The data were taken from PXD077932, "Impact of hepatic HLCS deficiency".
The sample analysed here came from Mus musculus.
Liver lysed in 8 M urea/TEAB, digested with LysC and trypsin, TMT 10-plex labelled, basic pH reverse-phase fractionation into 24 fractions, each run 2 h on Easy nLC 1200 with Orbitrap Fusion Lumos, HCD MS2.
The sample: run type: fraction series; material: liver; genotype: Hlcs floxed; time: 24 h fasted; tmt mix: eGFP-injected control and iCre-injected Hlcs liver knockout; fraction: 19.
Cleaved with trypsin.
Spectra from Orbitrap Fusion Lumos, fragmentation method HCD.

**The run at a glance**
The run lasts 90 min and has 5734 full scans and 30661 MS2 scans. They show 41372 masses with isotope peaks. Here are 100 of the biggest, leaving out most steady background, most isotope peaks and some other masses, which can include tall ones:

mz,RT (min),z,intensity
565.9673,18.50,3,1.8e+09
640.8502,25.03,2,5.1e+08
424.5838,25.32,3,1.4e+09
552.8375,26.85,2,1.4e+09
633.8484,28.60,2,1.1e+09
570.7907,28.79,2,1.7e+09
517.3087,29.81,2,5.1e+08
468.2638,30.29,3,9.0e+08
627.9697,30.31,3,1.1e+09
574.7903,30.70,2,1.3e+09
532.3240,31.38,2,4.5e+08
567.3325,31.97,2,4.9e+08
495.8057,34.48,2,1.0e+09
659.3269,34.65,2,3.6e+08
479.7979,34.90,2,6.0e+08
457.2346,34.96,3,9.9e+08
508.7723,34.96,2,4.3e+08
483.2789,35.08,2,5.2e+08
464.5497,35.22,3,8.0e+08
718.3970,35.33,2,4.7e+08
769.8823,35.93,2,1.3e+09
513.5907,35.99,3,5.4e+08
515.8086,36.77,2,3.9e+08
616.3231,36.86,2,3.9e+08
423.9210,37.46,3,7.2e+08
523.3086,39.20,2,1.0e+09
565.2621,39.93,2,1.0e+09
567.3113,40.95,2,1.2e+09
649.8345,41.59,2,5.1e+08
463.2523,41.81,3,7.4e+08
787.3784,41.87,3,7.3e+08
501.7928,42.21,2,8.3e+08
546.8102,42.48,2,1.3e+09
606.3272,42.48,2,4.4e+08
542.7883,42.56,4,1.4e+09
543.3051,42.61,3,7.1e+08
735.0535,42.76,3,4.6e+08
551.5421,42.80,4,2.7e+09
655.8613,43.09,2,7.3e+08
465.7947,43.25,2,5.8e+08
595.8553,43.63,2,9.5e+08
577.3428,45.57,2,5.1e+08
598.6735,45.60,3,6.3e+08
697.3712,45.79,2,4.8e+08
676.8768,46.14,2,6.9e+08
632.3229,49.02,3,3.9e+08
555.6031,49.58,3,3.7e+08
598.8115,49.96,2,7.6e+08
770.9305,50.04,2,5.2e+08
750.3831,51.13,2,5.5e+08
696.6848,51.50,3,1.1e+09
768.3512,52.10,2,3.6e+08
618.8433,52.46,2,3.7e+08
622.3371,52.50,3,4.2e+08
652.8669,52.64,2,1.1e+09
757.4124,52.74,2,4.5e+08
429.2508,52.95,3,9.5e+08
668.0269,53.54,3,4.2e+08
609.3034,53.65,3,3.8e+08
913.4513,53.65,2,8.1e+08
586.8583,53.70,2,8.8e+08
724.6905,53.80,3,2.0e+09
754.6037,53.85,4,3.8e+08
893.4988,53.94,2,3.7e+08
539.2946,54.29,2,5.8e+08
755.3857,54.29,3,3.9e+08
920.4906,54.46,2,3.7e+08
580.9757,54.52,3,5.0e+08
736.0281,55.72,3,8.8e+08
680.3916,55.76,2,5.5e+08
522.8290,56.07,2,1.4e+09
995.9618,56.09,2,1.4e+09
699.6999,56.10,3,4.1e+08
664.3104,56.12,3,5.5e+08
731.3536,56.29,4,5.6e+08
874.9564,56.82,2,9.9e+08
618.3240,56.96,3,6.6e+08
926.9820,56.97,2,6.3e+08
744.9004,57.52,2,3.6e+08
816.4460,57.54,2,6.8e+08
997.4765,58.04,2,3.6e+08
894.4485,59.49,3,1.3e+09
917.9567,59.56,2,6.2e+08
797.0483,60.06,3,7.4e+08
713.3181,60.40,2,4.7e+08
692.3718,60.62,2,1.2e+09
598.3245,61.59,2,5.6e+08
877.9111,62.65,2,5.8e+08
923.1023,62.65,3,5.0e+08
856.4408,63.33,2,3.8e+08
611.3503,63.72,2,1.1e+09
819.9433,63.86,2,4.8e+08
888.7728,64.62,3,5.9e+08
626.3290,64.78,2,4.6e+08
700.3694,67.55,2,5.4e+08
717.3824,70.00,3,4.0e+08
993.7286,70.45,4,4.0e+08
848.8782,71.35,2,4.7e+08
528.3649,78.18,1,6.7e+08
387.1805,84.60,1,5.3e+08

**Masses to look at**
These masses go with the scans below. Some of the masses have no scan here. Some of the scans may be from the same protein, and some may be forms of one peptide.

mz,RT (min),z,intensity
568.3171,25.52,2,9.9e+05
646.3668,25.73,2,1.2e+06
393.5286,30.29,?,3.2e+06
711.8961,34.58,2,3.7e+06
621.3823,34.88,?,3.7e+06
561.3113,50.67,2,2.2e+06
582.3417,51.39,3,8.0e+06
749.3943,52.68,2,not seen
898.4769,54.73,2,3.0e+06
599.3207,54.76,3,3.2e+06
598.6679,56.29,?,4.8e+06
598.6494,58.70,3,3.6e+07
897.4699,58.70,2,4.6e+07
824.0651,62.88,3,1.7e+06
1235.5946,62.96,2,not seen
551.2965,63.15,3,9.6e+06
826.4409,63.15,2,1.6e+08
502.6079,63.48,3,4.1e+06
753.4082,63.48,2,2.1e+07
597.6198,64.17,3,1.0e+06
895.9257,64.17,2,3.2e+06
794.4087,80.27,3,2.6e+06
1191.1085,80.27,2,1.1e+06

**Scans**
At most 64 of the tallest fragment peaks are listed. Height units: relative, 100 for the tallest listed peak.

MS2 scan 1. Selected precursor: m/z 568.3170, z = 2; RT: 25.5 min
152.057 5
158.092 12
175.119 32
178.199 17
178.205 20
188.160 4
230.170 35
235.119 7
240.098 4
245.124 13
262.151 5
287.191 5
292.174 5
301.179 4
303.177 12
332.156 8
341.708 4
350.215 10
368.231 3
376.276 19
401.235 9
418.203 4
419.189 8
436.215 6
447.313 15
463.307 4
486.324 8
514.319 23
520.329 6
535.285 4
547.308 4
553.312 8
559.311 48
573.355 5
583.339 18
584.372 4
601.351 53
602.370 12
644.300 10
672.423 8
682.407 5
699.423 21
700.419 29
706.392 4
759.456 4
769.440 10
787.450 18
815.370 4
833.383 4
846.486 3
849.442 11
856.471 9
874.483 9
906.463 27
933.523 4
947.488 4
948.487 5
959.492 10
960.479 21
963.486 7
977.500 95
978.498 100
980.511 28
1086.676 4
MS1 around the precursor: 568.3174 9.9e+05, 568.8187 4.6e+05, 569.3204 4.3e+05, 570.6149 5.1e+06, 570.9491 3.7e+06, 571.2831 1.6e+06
Likeliest peptide: [TMT6plex]-GGGLSVSSSR
Estimated confidence: secure
Explained peaks: y1-NH3 at 158.092; y1 at 175.119; cleaved tag at 230.170; y2-NH3 at 245.124; y2 at 262.151; b1 at 287.191; y3-NH3 at 332.156; b3 at 401.235; y4-H2O at 418.203; y4-NH3 at 419.189; y4 at 436.215; a4 at 486.324; b4 at 514.319; y5 at 535.285; precursor-H2O(2+) at 559.311; a5 at 573.355; b5-H2O at 583.339; b5 at 601.351; a6 at 672.423; b6-H2O at 682.407; b6 at 700.419; a7 at 759.456; b7-H2O at 769.440; b7 at 787.450; a8 at 846.486; y9 at 849.442; b8-H2O at 856.471; b8 at 874.483

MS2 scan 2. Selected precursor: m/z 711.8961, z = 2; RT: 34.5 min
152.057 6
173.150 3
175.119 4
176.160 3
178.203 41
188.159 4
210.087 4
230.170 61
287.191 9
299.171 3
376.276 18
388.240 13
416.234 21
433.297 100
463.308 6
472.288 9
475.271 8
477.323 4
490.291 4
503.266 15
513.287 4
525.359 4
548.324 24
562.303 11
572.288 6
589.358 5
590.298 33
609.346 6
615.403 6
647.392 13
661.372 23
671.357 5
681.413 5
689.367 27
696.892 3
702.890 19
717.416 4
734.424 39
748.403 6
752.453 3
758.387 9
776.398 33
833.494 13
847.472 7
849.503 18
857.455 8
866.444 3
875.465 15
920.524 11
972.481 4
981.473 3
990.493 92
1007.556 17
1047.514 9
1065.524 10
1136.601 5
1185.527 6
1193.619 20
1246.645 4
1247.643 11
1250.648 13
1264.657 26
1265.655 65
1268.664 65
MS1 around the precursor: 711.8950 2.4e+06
Likeliest peptide: [TMT6plex]-GESSVSVDGK[TMT6plex]
Estimated confidence: secure
Explained peaks: cleaved tag at 230.170; b1 at 287.191; y1 at 376.276; a2 at 388.240; b2 at 416.234; y2 at 433.297; a3 at 475.271; b3 at 503.266; y3 at 548.324; a4 at 562.303; b4-H2O at 572.288; b4 at 590.298; y4 at 647.392; a5 at 661.372; b5-H2O at 671.357; b5 at 689.367; precursor-H2O(2+) at 702.890; y5 at 734.424; a6 at 748.403; b6-H2O at 758.387; b6 at 776.398; y6 at 833.494; a7 at 847.472; b7-H2O at 857.455; b7 at 875.465; y7 at 920.524; b8-H2O at 972.481; b8 at 990.493; y8 at 1007.556; b9 at 1047.514; y9 at 1136.601

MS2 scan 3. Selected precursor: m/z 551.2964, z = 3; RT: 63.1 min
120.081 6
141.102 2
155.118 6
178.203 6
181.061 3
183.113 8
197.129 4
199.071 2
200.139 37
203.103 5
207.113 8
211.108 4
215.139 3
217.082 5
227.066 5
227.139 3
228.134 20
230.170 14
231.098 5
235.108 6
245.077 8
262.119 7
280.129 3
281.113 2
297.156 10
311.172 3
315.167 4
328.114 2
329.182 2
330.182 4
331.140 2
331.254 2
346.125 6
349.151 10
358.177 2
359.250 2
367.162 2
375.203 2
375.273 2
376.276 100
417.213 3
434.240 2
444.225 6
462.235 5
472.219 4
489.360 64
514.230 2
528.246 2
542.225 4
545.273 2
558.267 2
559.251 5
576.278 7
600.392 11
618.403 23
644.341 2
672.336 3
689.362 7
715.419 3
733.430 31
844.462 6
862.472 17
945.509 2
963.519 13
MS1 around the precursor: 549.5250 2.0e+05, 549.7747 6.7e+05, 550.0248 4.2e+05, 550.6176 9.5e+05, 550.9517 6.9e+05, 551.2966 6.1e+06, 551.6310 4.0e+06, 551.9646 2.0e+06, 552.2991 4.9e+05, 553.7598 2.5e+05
Likeliest peptide: NLSFNITEDELK[TMT6plex]
Estimated confidence: secure
Explained peaks: imm F at 120.081; internal IT-H2O at 197.129; a2 at 200.139; internal TE-CO at 203.103; internal SF-CO at 207.113; b2-NH3 at 211.108; internal IT at 215.139; internal ED-CO at 217.082; internal ED-H2O at 227.066; b2 at 228.134; cleaved tag at 230.170; internal TE at 231.098; internal SF at 235.108; internal ED at 245.077; internal FN at 262.119; b3-H2O at 297.156; internal NIT-H2O at 311.172; b3 at 315.167; internal TED-H2O at 328.114; internal NIT at 329.182; internal SFN-H2O at 331.140; internal TED at 346.125; internal SFN at 349.151; y1-NH3 at 359.250; internal FNI at 375.203; y1 at 376.276; a4 at 434.240; b4-H2O at 444.225; b4 at 462.235; y2 at 489.360; b5-H2O at 558.267; b5-NH3 at 559.251; b5 at 576.278; y3-H2O at 600.392; y3 at 618.403; b6-NH3 at 672.336; b6 at 689.362; y4-H2O at 715.419; y4 at 733.430; y5-H2O at 844.462; y5 at 862.472; y6-H2O at 945.509; y6 at 963.519

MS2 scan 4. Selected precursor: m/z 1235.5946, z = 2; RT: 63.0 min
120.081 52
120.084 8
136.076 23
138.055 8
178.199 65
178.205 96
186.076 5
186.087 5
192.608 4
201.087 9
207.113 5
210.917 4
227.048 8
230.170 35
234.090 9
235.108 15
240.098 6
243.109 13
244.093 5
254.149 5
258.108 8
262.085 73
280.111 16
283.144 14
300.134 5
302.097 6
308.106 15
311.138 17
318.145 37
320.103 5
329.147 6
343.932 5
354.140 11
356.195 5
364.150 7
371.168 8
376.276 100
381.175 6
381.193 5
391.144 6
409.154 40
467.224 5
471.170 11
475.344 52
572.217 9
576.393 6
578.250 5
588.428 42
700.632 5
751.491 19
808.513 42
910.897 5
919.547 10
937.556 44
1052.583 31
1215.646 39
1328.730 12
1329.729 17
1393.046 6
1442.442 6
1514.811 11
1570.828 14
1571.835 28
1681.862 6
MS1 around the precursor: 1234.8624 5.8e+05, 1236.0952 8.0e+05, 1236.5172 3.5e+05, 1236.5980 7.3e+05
Likeliest peptide: TC[Carbamidomethyl]FYAEQGGQIYDEGYLVK[TMT6plex]
Estimated confidence: secure
Explained peaks: imm F at 120.081; imm Y at 136.076; internal QG at 186.087; internal AE at 201.087; internal YA-CO at 207.113; cleaved tag at 230.170; a2 at 234.090; internal YA at 235.108; internal EQ-H2O at 240.098; internal QGG at 243.109; internal EQ at 258.108; b2 at 262.085; internal C[Carbamidomethyl]F-CO at 280.111; internal FY-CO at 283.144; internal DEG at 302.097; internal C[Carbamidomethyl]F at 308.106; internal FY at 311.138; internal AEQ at 329.147; internal GGQI at 356.195; internal YAE at 364.150; internal QGGQ at 371.168; y1 at 376.276; b3-H2O at 391.144; b3 at 409.154; internal C[Carbamidomethyl]FY at 471.170; y2 at 475.344; b4 at 572.217; y3 at 588.428; y4 at 751.491; y5 at 808.513; y6-H2O at 919.547; y6 at 937.556; y7 at 1052.583; y8 at 1215.646; y9 at 1328.730; y9+i at 1329.729; y12 at 1570.828; y13-NH3 at 1681.862

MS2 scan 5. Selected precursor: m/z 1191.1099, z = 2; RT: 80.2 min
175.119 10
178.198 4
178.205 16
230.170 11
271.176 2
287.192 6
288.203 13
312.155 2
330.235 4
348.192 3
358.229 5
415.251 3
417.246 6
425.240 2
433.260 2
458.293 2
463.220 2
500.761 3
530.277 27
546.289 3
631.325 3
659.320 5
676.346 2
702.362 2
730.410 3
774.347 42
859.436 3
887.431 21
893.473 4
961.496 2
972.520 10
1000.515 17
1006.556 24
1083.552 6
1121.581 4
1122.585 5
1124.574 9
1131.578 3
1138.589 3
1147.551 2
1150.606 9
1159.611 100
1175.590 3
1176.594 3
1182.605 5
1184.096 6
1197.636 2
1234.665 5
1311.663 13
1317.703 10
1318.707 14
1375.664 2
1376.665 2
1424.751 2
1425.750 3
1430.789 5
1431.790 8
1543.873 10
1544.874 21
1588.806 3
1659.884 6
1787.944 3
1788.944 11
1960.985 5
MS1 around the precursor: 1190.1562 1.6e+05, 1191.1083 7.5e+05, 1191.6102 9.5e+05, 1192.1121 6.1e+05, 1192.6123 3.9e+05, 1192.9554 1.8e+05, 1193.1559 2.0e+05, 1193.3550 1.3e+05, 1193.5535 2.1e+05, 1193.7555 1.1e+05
Likeliest peptide: [TMT6plex]-GAGDEDLIM[Oxidation]LDIYAIEELR
Estimated confidence: secure
Explained peaks: y1 at 175.119; cleaved tag at 230.170; y2-NH3 at 271.176; b1 at 287.192; y2 at 288.203; a2 at 330.235; internal IYA at 348.192; b2 at 358.229; b3 at 415.251; y3 at 417.246; internal DIYA at 463.220; b4 at 530.277; y4 at 546.289; a5 at 631.325; b5 at 659.320; y6 at 730.410; b6 at 774.347; a7 at 859.436; b7 at 887.431; y7 at 893.473; a8 at 972.520; b8 at 1000.515; y8 at 1006.556; b9-CH4SO at 1083.552; y9 at 1121.581; y9+i at 1122.585; b9 at 1147.551; precursor-NH3(2+) at 1182.605; y10 at 1234.665; b11-CH4SO at 1311.663; y11-CH4SO at 1317.703; y11-CH4SO+i at 1318.707; b11 at 1375.664; b11+i at 1376.665; b12-CH4SO at 1424.751; b12-CH4SO+i at 1425.750; y12-CH4SO at 1430.789; y12-CH4SO+i at 1431.790; y13-CH4SO at 1543.873; y15-CH4SO at 1787.944

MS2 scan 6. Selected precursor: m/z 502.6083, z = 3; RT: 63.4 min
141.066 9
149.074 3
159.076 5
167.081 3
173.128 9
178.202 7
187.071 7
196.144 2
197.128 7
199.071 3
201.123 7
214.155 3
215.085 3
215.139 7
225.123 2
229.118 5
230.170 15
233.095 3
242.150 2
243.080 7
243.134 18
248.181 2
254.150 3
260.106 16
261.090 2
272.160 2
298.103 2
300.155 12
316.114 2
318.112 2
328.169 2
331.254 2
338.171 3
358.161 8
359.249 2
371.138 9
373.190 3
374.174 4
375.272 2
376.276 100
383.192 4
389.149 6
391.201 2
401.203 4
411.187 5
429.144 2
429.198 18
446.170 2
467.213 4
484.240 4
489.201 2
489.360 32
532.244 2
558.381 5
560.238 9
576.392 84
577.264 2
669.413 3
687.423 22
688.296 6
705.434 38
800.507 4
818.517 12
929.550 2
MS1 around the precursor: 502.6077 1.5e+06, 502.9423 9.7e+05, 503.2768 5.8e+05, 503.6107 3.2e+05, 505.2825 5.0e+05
Likeliest peptide: ADLEMQIESLK[TMT6plex]
Estimated confidence: secure
Explained peaks: a2 at 159.076; internal SL-CO at 173.128; b2 at 187.071; internal SL at 201.123; internal QI-CO at 214.155; internal LE-CO at 215.139; internal LE-H2O at 225.123; internal DL at 229.118; cleaved tag at 230.170; internal EM-CO at 233.095; internal QI at 242.150; internal EM-H2O at 243.080; internal LE at 243.134; internal MQ at 260.106; internal EM at 261.090; a3 at 272.160; b3 at 300.155; internal DLE at 358.161; y1-NH3 at 359.249; internal EMQ-H2O at 371.138; internal MQI at 373.190; internal LEM at 374.174; y1 at 376.276; internal EMQ at 389.149; a4 at 401.203; b4-H2O at 411.187; b4 at 429.198; internal DLEM at 489.201; y2 at 489.360; a5 at 532.244; y3-H2O at 558.381; b5 at 560.238; y3 at 576.392; y4-H2O at 687.423; b6 at 688.296; y4 at 705.434; y5-H2O at 800.507; y5 at 818.517; y6-NH3 at 929.550

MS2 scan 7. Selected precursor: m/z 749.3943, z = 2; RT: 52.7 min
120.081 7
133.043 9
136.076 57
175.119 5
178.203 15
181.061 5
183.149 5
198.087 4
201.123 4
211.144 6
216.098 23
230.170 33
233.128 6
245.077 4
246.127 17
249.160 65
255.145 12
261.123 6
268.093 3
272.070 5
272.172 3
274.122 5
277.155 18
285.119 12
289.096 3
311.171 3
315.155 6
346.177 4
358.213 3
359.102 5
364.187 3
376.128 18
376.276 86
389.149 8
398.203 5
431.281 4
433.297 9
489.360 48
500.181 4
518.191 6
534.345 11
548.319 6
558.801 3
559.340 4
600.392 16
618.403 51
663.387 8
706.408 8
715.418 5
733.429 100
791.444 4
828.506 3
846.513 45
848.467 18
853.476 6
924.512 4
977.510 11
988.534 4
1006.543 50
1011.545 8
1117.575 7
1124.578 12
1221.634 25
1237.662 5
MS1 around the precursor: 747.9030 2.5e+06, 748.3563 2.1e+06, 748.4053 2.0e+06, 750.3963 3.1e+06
Likeliest peptide: YISQC[Carbamidomethyl]IDEIK[TMT6plex]
Estimated confidence: secure
Explained peaks: imm C(cam) at 133.043; imm Y at 136.076; internal SQ-H2O at 198.087; internal IS at 201.123; internal SQ at 216.098; cleaved tag at 230.170; internal DE at 245.077; internal C[Carbamidomethyl]I-CO at 246.127; a2 at 249.160; internal C[Carbamidomethyl]I at 274.122; b2 at 277.155; internal QC[Carbamidomethyl] at 289.096; b3-H2O at 346.177; b3 at 364.187; internal SQC[Carbamidomethyl] at 376.128; y1 at 376.276; internal C[Carbamidomethyl]ID at 389.149; y2 at 489.360; internal C[Carbamidomethyl]IDE at 518.191; y7-H2O(2+) at 558.801; y3-H2O at 600.392; y3 at 618.403; y4-H2O at 715.418; y4 at 733.429; y5-H2O at 828.506; y5 at 846.513; y6-H2O at 988.534; y6 at 1006.543; y7-NH3 at 1117.575; y8 at 1221.634

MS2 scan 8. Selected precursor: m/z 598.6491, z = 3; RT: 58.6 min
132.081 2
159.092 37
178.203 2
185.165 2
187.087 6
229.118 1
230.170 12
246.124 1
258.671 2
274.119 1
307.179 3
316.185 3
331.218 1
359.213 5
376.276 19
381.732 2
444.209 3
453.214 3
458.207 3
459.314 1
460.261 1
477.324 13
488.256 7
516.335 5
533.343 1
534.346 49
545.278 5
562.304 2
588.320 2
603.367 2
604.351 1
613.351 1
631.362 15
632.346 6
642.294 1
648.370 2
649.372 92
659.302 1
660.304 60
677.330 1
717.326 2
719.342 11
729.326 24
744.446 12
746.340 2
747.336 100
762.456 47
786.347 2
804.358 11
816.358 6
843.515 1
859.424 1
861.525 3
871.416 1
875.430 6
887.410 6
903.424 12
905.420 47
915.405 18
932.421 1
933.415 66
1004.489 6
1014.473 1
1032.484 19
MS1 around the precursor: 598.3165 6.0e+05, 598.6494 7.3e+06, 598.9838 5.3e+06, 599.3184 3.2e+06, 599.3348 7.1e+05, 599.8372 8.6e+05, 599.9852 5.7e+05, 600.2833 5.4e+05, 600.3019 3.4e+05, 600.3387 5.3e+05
Likeliest peptide: [TMT6plex]-EEGDSWVLN[Deamidated]GTK[TMT6plex]
Estimated confidence: secure
Explained peaks: imm W at 159.092; internal LN[Deamidated] at 229.118; cleaved tag at 230.170; internal SW-CO at 246.124; y3-H2O(2+) at 258.671; internal SW at 274.119; y4-H2O(2+) at 316.185; a1 at 331.218; b1 at 359.213; y1 at 376.276; y5(2+) at 381.732; y2-H2O at 459.314; a2 at 460.261; y2 at 477.324; b2 at 488.256; y3-H2O at 516.335; y3 at 534.346; b3 at 545.278; y4-H2O at 631.362; y4-NH3 at 632.346; b4-H2O at 642.294; y4 at 649.372; b4 at 660.304; a5 at 719.342; b5-H2O at 729.326; y5-H2O at 744.446; b5 at 747.336; y5 at 762.456; y6-H2O at 843.515; y6 at 861.525; a6 at 905.420; b6-H2O at 915.405; b6 at 933.415; a7 at 1004.489; b7-H2O at 1014.473; b7 at 1032.484

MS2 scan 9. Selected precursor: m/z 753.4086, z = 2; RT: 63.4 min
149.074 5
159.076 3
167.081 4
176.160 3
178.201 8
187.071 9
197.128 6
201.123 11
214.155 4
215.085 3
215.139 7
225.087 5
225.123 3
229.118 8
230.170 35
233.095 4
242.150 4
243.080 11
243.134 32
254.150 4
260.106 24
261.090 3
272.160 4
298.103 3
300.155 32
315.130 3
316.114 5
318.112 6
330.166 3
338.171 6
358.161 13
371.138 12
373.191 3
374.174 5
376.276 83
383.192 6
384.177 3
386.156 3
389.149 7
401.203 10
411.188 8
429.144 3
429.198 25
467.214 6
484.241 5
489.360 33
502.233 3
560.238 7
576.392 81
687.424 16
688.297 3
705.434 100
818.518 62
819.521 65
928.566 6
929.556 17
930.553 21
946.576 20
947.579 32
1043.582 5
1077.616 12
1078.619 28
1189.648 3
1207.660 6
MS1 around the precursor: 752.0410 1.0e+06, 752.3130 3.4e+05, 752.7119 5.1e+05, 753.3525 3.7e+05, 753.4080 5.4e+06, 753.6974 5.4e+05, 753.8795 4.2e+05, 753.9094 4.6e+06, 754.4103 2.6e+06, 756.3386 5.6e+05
Same neutral mass as scan 6, at another charge and at about the same time. Shared peaks include scan 6's b4, b5, b6, y1, y2, y3, y4 and y5.
Likeliest peptide: ADLEMQIESLK[TMT6plex]
Estimated confidence: secure
Explained peaks: a2 at 159.076; b2 at 187.071; internal SL at 201.123; internal QI-CO at 214.155; internal LE-CO at 215.139; internal LE-H2O at 225.123; internal DL at 229.118; cleaved tag at 230.170; internal EM-CO at 233.095; internal QI at 242.150; internal EM-H2O at 243.080; internal LE at 243.134; internal MQ at 260.106; internal EM at 261.090; a3 at 272.160; b3 at 300.155; internal IES at 330.166; internal DLE at 358.161; internal EMQ-H2O at 371.138; internal MQI at 373.191; internal LEM at 374.174; y1 at 376.276; internal EMQ at 389.149; a4 at 401.203; b4-H2O at 411.188; b4 at 429.198; y2 at 489.360; internal LEMQ at 502.233; b5 at 560.238; y3 at 576.392; y4-H2O at 687.424; b6 at 688.297; y4 at 705.434; y5 at 818.518; y5+i at 819.521; y6-H2O at 928.566; y6-NH3 at 929.556; y6 at 946.576; y7 at 1077.616

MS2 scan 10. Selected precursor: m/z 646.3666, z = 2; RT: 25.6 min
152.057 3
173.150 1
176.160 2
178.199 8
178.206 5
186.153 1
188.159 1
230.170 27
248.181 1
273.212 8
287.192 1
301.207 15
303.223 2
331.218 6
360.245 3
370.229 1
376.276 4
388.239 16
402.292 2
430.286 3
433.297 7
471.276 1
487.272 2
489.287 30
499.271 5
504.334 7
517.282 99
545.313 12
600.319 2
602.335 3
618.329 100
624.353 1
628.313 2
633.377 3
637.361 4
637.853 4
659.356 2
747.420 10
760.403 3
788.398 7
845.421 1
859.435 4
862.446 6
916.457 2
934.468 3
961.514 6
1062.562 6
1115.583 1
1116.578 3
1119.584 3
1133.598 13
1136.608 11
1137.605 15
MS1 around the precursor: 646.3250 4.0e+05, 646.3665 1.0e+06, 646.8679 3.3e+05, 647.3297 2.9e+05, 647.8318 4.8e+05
Likeliest peptide: [TMT6plex]-TVDNEAGK[TMT6plex]
Estimated confidence: secure
Explained peaks: cleaved tag at 230.170; a1 at 303.223; b1 at 331.218; y1 at 376.276; a2 at 402.292; b2 at 430.286; y2 at 433.297; y3 at 504.334; b3 at 545.313; y4 at 633.377; precursor-H2O(2+) at 637.361; precursor-NH3(2+) at 637.853; b4 at 659.356; y5 at 747.420; a5 at 760.403; b5 at 788.398; y6-NH3 at 845.421; b6 at 859.435; y6 at 862.446; b7 at 916.457; y7 at 961.514

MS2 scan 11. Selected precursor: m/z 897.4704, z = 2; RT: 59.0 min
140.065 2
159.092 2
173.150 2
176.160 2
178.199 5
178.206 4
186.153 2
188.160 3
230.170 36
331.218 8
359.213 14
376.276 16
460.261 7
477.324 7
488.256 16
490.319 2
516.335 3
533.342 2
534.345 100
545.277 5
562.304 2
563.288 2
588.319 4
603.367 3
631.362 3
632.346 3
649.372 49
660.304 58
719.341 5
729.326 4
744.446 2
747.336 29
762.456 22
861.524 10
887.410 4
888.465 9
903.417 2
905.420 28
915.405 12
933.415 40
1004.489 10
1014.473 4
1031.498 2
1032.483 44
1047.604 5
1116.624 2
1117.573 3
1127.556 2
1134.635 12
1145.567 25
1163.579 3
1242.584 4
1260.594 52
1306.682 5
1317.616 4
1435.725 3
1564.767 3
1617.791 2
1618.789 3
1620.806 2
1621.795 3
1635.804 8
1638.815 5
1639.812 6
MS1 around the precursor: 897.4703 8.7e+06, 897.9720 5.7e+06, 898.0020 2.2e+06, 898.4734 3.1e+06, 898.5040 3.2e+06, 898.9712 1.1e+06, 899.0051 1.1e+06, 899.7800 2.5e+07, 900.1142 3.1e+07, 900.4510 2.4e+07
Same neutral mass as scan 8, at another charge and at about the same time. Shared peaks include scan 8's b6, b7, y1, y2, y3, y4, y5 and y6.
Likeliest peptide: [TMT6plex]-EEGDSWVLN[Deamidated]GTK[TMT6plex]
Estimated confidence: secure
Explained peaks: imm W at 159.092; cleaved tag at 230.170; a1 at 331.218; b1 at 359.213; y1 at 376.276; a2 at 460.261; y2 at 477.324; b2 at 488.256; y3-H2O at 516.335; y3 at 534.345; b3 at 545.277; y4-H2O at 631.362; y4-NH3 at 632.346; y4 at 649.372; b4 at 660.304; a5 at 719.341; b5-H2O at 729.326; y5-H2O at 744.446; b5 at 747.336; y5 at 762.456; y6 at 861.524; precursor-H2O(2+) at 888.465; a6 at 905.420; b6-H2O at 915.405; b6 at 933.415; a7 at 1004.489; b7-H2O at 1014.473; b7 at 1032.483; y7 at 1047.604; y8-H2O at 1116.624; a8 at 1117.573; b8-H2O at 1127.556; y8 at 1134.635; b8 at 1145.567; b9-H2O at 1242.584; b9 at 1260.594; y10 at 1306.682; b10 at 1317.616; y11 at 1435.725

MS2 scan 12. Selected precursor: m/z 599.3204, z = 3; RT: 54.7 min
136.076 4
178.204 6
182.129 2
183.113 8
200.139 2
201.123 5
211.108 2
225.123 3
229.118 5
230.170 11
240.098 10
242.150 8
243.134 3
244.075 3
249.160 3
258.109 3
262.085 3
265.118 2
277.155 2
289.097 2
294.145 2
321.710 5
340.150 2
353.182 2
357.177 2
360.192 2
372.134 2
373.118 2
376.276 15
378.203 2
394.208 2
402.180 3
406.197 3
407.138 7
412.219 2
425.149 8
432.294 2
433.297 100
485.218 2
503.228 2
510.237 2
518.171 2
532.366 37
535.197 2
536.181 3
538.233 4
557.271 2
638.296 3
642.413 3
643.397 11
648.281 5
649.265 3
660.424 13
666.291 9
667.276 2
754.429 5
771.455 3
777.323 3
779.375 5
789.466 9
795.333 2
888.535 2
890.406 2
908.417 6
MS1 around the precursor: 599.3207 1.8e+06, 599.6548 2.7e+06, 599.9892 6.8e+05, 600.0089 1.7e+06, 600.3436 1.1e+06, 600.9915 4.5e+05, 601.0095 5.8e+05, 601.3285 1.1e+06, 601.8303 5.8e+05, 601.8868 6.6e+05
Likeliest peptide: LQC[Carbamidomethyl]TYIEVEQVGK[TMT6plex]
Estimated confidence: secure
Explained peaks: imm Y at 136.076; internal EV-CO at 201.123; internal EV-H2O at 211.108; b2-NH3 at 225.123; internal EV at 229.118; cleaved tag at 230.170; internal EQ-H2O at 240.098; b2 at 242.150; internal IE at 243.134; internal C[Carbamidomethyl]T-H2O at 244.075; internal YI-CO at 249.160; internal EQ at 258.109; internal C[Carbamidomethyl]T at 262.085; internal TY at 265.118; internal YI at 277.155; internal QC[Carbamidomethyl] at 289.097; internal VEQ at 357.177; internal TYI-H2O at 360.192; y1 at 376.276; internal TYI at 378.203; b3 at 402.180; internal YIE at 406.197; internal C[Carbamidomethyl]TY-H2O at 407.138; internal C[Carbamidomethyl]TY at 425.149; y2 at 433.297; b4-H2O at 485.218; b4 at 503.228; y3 at 532.366; internal C[Carbamidomethyl]TYI at 538.233; a5 at 638.296; y4-H2O at 642.413; y4-NH3 at 643.397; b5-H2O at 648.281; b5-NH3 at 649.265; y4 at 660.424; b5 at 666.291; y5-H2O at 771.455; b6 at 779.375; y5 at 789.466; y6 at 888.535; b7-H2O at 890.406; b7 at 908.417

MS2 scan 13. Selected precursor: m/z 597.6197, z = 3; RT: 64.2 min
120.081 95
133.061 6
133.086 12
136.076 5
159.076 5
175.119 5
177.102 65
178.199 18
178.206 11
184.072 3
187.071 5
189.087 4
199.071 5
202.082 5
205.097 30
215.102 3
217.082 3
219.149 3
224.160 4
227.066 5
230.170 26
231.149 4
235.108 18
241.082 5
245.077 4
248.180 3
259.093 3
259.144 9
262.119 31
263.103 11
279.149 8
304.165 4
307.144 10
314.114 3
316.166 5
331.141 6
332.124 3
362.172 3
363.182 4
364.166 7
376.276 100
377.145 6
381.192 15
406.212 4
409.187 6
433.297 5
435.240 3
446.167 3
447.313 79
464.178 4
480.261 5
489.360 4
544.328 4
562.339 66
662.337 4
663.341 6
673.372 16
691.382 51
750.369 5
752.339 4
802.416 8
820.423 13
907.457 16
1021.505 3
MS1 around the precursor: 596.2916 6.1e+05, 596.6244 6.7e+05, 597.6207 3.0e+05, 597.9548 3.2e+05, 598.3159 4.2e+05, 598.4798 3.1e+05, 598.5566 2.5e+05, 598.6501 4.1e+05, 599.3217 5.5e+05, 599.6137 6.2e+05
Likeliest peptide: GFGFVDFNSEEDAK[TMT6plex]
Estimated confidence: secure
Explained peaks: imm F at 120.081; internal DA-CO at 159.076; a2 at 177.102; internal NS-H2O at 184.072; internal DA at 187.071; internal SE-CO at 189.087; internal SE-H2O at 199.071; internal NS at 202.082; b2 at 205.097; internal VD at 215.102; internal SE at 217.082; y2(2+) at 224.160; internal ED-H2O at 227.066; cleaved tag at 230.170; internal DF-CO at 235.108; internal EE-H2O at 241.082; internal ED at 245.077; internal EE at 259.093; b3 at 262.119; internal DF at 263.103; internal GFV at 304.165; internal FVD at 362.172; y1 at 376.276; internal DFN at 377.145; a4 at 381.192; b4 at 409.187; y2 at 447.313; internal DFNS at 464.178; y3-H2O at 544.328; y3 at 562.339; y4-H2O at 673.372; y4 at 691.382; b7-H2O at 752.339; y5-H2O at 802.416; y5 at 820.423; y6 at 907.457; y7 at 1021.505

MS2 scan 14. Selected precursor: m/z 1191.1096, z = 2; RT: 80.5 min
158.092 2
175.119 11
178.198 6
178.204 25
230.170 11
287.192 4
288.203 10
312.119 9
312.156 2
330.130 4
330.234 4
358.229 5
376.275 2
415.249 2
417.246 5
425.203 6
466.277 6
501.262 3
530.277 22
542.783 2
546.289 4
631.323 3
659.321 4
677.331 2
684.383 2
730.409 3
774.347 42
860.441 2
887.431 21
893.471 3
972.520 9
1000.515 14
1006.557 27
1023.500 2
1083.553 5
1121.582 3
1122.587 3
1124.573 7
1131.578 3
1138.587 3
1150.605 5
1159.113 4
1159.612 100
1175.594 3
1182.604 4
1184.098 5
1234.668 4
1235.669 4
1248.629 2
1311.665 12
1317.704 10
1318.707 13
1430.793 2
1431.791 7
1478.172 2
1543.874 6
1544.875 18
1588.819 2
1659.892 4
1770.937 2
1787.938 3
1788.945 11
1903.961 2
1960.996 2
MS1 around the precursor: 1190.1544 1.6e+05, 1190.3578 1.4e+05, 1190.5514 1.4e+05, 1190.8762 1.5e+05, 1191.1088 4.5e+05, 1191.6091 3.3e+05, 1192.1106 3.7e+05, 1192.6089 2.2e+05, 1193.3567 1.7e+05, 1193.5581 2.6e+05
Same precursor as scan 5 and at about the same time. Recurring here: that scan's y2, y3, y4, y6, y7, y8, y9 and y10.
Likeliest peptide: [TMT6plex]-GAGDEDLIM[Oxidation]LDIYAIEELR
Estimated confidence: secure
Explained peaks: y1-NH3 at 158.092; y1 at 175.119; cleaved tag at 230.170; b1 at 287.192; y2 at 288.203; a2 at 330.234; b2 at 358.229; b3 at 415.249; y3 at 417.246; b4 at 530.277; y4 at 546.289; a5 at 631.323; b5 at 659.321; y6 at 730.409; b6 at 774.347; b7 at 887.431; y7 at 893.471; a8 at 972.520; b8 at 1000.515; y8 at 1006.557; b9-CH4SO at 1083.553; y9 at 1121.582; y9+i at 1122.587; precursor-CH4SO(2+) at 1159.113; precursor-NH3(2+) at 1182.604; y10 at 1234.668; y10+i at 1235.669; b11-CH4SO at 1311.665; y11-CH4SO at 1317.704; y11-CH4SO+i at 1318.707; y12-CH4SO at 1430.793; y13-CH4SO at 1543.874; y15-CH4SO at 1787.938

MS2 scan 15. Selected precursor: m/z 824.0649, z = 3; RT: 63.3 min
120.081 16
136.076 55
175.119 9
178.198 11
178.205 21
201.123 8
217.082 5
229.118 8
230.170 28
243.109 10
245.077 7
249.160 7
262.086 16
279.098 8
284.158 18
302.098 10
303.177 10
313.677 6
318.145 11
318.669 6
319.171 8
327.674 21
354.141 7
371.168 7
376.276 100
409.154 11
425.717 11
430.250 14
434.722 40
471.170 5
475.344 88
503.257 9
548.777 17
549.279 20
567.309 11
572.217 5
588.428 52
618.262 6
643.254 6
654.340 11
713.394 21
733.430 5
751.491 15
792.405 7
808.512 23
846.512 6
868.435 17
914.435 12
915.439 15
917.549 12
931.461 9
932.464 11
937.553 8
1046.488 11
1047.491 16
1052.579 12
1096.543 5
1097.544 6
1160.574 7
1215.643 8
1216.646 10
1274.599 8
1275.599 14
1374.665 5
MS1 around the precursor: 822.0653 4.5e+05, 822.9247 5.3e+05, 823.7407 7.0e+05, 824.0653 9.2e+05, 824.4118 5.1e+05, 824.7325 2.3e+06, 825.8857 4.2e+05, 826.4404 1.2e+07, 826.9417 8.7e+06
Same neutral mass as scan 4, at another charge and at about the same time. The peaks in common include scan 4's y1, y2, y3, y4, y5, y6, y7 and y8.
Likeliest peptide: TC[Carbamidomethyl]FYAEQGGQIYDEGYLVK[TMT6plex]
Estimated confidence: secure
Explained peaks: imm F at 120.081; imm Y at 136.076; internal DE-CO at 217.082; cleaved tag at 230.170; internal QGG at 243.109; internal DE at 245.077; b2 at 262.086; internal YD at 279.098; internal DEG at 302.098; internal QGGQ at 371.168; y1 at 376.276; b3 at 409.154; internal C[Carbamidomethyl]FY at 471.170; y2 at 475.344; b4 at 572.217; y3 at 588.428; b5 at 643.254; y4 at 751.491; y5 at 808.512; y6 at 937.553; y7 at 1052.579; y17-NH3(2+) at 1096.543; y8 at 1215.643; y8+i at 1216.646

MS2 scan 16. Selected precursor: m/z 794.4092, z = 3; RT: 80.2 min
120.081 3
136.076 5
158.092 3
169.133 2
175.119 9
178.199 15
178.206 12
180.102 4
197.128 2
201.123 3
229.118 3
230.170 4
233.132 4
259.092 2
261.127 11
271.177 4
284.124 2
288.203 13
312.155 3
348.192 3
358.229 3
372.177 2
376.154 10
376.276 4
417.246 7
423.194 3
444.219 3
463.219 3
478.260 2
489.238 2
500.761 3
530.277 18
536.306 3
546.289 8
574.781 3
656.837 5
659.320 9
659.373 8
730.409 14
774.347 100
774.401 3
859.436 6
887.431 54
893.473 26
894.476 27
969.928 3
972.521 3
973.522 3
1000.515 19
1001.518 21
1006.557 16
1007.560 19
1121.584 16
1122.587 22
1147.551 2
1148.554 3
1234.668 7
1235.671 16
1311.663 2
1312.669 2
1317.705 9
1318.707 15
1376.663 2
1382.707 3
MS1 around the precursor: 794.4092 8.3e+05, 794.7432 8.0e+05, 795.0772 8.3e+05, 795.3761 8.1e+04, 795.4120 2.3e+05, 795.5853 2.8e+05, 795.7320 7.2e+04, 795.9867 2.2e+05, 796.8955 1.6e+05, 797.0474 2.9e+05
Same neutral mass as scan 5, at another charge and at about the same time. Shared peaks include that scan's y2, y3, y4, y6, y7, y8, y9 and y10.
Likeliest peptide: [TMT6plex]-GAGDEDLIM[Oxidation]LDIYAIEELR
Estimated confidence: secure
Explained peaks: imm Y at 136.076; y1-NH3 at 158.092; y1 at 175.119; internal DL-CO at 201.123; internal DL at 229.118; cleaved tag at 230.170; internal IM[Oxidation]-CO at 233.132; internal EE at 259.092; internal IM[Oxidation] at 261.127; y2-NH3 at 271.177; y2 at 288.203; internal IYA at 348.192; b2 at 358.229; internal IEE at 372.177; internal M[Oxidation]LD at 376.154; y3 at 417.246; internal DIYA at 463.219; internal DLIM[Oxidation] at 489.238; b4 at 530.277; y4 at 546.289; b5 at 659.320; y5 at 659.373; y6 at 730.409; b6 at 774.347; a7 at 859.436; b7 at 887.431; y7 at 893.473; y7+i at 894.476; a8 at 972.521; a8+i at 973.522; b8 at 1000.515; b8+i at 1001.518; y8 at 1006.557; y8+i at 1007.560; y9 at 1121.584; y9+i at 1122.587; b9 at 1147.551; b9+i at 1148.554; y10 at 1234.668; b11-CH4SO at 1311.663; b11-CH4SO+i at 1312.669; y11-CH4SO at 1317.705

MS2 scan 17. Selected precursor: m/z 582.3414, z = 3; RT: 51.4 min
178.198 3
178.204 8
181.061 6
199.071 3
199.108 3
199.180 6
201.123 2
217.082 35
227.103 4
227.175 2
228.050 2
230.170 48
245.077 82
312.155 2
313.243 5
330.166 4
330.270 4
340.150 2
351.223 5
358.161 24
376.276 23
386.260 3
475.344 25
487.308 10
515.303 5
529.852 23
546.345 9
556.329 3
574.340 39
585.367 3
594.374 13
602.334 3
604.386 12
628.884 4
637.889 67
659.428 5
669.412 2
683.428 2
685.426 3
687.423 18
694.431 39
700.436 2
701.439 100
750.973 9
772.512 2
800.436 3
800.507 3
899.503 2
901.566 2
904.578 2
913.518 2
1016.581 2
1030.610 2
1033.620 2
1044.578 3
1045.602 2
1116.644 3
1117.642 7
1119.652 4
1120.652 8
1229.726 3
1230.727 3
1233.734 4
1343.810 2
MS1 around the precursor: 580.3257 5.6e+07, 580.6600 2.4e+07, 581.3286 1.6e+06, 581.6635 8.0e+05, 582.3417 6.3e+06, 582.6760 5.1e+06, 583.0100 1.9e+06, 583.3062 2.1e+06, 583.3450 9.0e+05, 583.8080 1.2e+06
Likeliest peptide: DELLSEK[TMT6plex]PEVK[TMT6plex]
Estimated confidence: secure
Explained peaks: internal PE-CO at 199.108; internal LL-CO at 199.180; internal LS at 201.123; a2 at 217.082; internal PE at 227.103; internal LL at 227.175; cleaved tag at 230.170; b2 at 245.077; a3 at 330.166; b3-H2O at 340.150; y4(2+) at 351.223; b3 at 358.161; y1 at 376.276; y2 at 475.344; internal EK[TMT6plex] at 487.308; y5(2+) at 529.852; internal SEK[TMT6plex]-H2O at 556.329; internal SEK[TMT6plex] at 574.340; y6-H2O(2+) at 585.367; y6(2+) at 594.374; y3 at 604.386; y7-H2O(2+) at 628.884; y7(2+) at 637.889; y4-H2O at 683.428; y8-H2O(2+) at 685.426; internal LSEK[TMT6plex] at 687.423; y8(2+) at 694.431; y4 at 701.439; y9(2+) at 750.973; a7 at 1016.581; b7 at 1044.578

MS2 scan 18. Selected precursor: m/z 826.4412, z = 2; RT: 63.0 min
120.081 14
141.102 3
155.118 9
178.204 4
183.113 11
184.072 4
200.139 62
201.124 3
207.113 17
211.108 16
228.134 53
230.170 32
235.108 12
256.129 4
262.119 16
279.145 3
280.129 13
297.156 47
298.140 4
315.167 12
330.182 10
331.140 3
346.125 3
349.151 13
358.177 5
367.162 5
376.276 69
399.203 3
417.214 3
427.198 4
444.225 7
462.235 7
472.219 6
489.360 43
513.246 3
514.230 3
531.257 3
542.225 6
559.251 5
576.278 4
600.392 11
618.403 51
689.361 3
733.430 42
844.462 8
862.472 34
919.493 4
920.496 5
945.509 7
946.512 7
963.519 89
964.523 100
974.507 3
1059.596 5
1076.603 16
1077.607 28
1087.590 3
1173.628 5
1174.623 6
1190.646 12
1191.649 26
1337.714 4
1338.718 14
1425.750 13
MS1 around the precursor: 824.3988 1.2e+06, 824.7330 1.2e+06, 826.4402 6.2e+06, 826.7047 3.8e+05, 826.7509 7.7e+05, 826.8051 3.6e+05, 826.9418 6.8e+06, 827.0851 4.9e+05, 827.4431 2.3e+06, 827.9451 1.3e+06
The same neutral mass as scan 3, in a different charge state and at about the same time. The peaks in common include that scan's b5, b6, y1, y2, y3, y4, y5 and y6.
Likeliest peptide: NLSFNITEDELK[TMT6plex]
Estimated confidence: secure
Explained peaks: imm F at 120.081; internal LS-H2O at 183.113; a2 at 200.139; internal LS at 201.124; internal SF-CO at 207.113; b2-NH3 at 211.108; b2 at 228.134; cleaved tag at 230.170; internal SF at 235.108; internal FN at 262.119; b3-H2O at 297.156; b3-NH3 at 298.140; b3 at 315.167; internal SFN-H2O at 331.140; internal TED at 346.125; internal SFN at 349.151; y1 at 376.276; b4-H2O at 444.225; b4 at 462.235; y2 at 489.360; b5-NH3 at 559.251; b5 at 576.278; y3-H2O at 600.392; y3 at 618.403; b6 at 689.361; y4 at 733.430; y5-H2O at 844.462; y5 at 862.472; y6-H2O at 945.509; y6-H2O+i at 946.512; y6 at 963.519; y6+i at 964.523; y7 at 1076.603; y8-NH3 at 1173.628; y8-NH3+i at 1174.623; y8 at 1190.646; y9 at 1337.714

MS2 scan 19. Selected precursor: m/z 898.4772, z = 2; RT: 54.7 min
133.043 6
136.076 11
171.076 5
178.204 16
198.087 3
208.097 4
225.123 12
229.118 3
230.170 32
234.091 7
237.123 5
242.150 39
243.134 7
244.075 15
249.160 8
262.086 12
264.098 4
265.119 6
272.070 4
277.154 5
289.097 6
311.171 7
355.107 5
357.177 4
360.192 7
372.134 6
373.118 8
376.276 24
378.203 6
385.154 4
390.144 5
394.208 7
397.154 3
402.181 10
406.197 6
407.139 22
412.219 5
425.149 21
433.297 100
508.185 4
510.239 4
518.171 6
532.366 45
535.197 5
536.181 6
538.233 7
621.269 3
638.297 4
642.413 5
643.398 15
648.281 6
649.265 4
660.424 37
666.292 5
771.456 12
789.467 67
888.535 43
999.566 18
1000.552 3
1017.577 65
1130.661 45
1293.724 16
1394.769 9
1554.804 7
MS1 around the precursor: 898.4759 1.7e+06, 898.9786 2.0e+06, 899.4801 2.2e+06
Same neutral mass as scan 12, at another charge and at about the same time. The peaks in common include that scan's b3, b5, y1, y2, y3, y4, y5 and y6.
Likeliest peptide: LQC[Carbamidomethyl]TYIEVEQVGK[TMT6plex]
Estimated confidence: secure
Explained peaks: imm C(cam) at 133.043; imm Y at 136.076; b2-NH3 at 225.123; internal EV at 229.118; cleaved tag at 230.170; internal C[Carbamidomethyl]T-CO at 234.091; internal TY-CO at 237.123; b2 at 242.150; internal IE at 243.134; internal C[Carbamidomethyl]T-H2O at 244.075; internal YI-CO at 249.160; internal C[Carbamidomethyl]T at 262.086; internal TY at 265.119; internal YI at 277.154; internal QC[Carbamidomethyl] at 289.097; internal VEQ at 357.177; internal TYI-H2O at 360.192; internal QC[Carbamidomethyl]T-H2O at 372.134; y1 at 376.276; internal TYI at 378.203; b3-NH3 at 385.154; internal QC[Carbamidomethyl]T at 390.144; b3 at 402.181; internal YIE at 406.197; internal C[Carbamidomethyl]TY-H2O at 407.139; internal C[Carbamidomethyl]TY at 425.149; y2 at 433.297; y3 at 532.366; internal C[Carbamidomethyl]TYI at 538.233; a5 at 638.297; y4-H2O at 642.413; y4-NH3 at 643.398; b5-H2O at 648.281; b5-NH3 at 649.265; y4 at 660.424; b5 at 666.292; y5-H2O at 771.456; y5 at 789.467; y6 at 888.535; y7-H2O at 999.566; y7-NH3 at 1000.552; y7 at 1017.577; y8 at 1130.661; y9 at 1293.724; y10 at 1394.769; y11 at 1554.804

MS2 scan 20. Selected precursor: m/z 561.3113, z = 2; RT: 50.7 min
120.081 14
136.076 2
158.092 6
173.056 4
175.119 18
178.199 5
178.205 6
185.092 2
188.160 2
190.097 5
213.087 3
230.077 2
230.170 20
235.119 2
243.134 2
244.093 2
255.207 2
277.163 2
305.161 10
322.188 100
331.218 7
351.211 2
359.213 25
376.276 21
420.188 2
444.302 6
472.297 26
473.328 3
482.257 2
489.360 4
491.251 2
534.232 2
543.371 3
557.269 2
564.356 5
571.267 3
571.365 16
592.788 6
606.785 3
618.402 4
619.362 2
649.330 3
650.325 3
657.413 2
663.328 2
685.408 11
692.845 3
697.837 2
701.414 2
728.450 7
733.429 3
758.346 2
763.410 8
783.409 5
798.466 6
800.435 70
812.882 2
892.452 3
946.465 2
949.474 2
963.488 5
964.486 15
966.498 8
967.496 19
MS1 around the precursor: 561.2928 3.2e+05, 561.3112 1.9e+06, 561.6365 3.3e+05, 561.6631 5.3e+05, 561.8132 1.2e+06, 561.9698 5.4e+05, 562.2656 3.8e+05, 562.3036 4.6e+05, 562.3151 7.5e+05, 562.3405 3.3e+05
Likeliest peptide: [TMT6plex]-EIVNDFR
Estimated confidence: secure
Explained peaks: imm F at 120.081; y1-NH3 at 158.092; y1 at 175.119; internal ND at 230.077; cleaved tag at 230.170; y2-NH3 at 305.161; y2 at 322.188; a1 at 331.218; b1 at 359.213; y3-NH3 at 420.188; a2 at 444.302; b2 at 472.297; y4-NH3 at 534.232; a3 at 543.371; b3 at 571.365; y5 at 650.325; a4 at 657.413; b4 at 685.408; y6 at 763.410; b5-NH3 at 783.409; b5 at 800.435

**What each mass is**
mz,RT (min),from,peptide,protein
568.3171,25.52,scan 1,[TMT6plex]-GGGLSVSSSR,"KRT14 of Homo sapiens (or a close relative), a contaminant"
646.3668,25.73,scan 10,[TMT6plex]-TVDNEAGK[TMT6plex],Aars1
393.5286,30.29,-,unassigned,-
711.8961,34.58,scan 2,[TMT6plex]-GESSVSVDGK[TMT6plex],Ap3d1
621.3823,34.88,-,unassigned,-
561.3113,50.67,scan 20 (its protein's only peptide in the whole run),[TMT6plex]-EIVNDFR,Ifih1 (rests on one peptide)
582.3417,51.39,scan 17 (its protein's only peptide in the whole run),DELLSEK[TMT6plex]PEVK[TMT6plex],Nfia (rests on one peptide)
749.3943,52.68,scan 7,YISQC[Carbamidomethyl]IDEIK[TMT6plex],Ap3d1
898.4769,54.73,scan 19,LQC[Carbamidomethyl]TYIEVEQVGK[TMT6plex],Scrn2
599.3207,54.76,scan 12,LQC[Carbamidomethyl]TYIEVEQVGK[TMT6plex],Scrn2
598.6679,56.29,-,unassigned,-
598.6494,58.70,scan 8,[TMT6plex]-EEGDSWVLN[Deamidated]GTK[TMT6plex],Acads
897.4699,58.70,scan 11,[TMT6plex]-EEGDSWVLN[Deamidated]GTK[TMT6plex],Acads
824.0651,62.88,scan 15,TC[Carbamidomethyl]FYAEQGGQIYDEGYLVK[TMT6plex],Aars1
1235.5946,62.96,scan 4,TC[Carbamidomethyl]FYAEQGGQIYDEGYLVK[TMT6plex],Aars1
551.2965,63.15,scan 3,NLSFNITEDELK[TMT6plex],Ncl
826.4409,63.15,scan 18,NLSFNITEDELK[TMT6plex],Ncl
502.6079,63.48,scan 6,ADLEMQIESLK[TMT6plex],"KRT14 of Homo sapiens (or a close relative), a contaminant"
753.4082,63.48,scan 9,ADLEMQIESLK[TMT6plex],"KRT14 of Homo sapiens (or a close relative), a contaminant"
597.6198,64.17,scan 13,GFGFVDFNSEEDAK[TMT6plex],Ncl
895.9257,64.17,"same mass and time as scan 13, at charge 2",GFGFVDFNSEEDAK[TMT6plex],Ncl
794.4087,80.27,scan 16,[TMT6plex]-GAGDEDLIM[Oxidation]LDIYAIEELR,Aars1
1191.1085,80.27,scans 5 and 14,[TMT6plex]-GAGDEDLIM[Oxidation]LDIYAIEELR,Aars1

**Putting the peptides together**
- Scans 1, 6 and 9: 2 peptides of Keratin, type I cytoskeletal 14 (KRT14, P02533, Homo sapiens), a common contaminant. These scans cover residues 47-56 and 233-243 of its 472 residues. 1 of the peptides could also come from a close relative.
- Scans 2 and 7: 2 peptides of AP-3 complex subunit delta-1 (Ap3d1, O54774). These scans cover residues 35-44 and 1169-1178 of its 1199 residues.
- Scans 3, 13 and 18: 2 peptides of Nucleolin (Ncl, P09405). These scans cover residues 401-412 and 608-621 of its 707 residues.
- Scans 4, 5, 10, 14, 15 and 16: 3 peptides of Alanine--tRNA ligase, cytoplasmic (Aars1, Q8BGQ7). These scans cover residues 456-474, 532-550 and 891-898 of its 968 residues.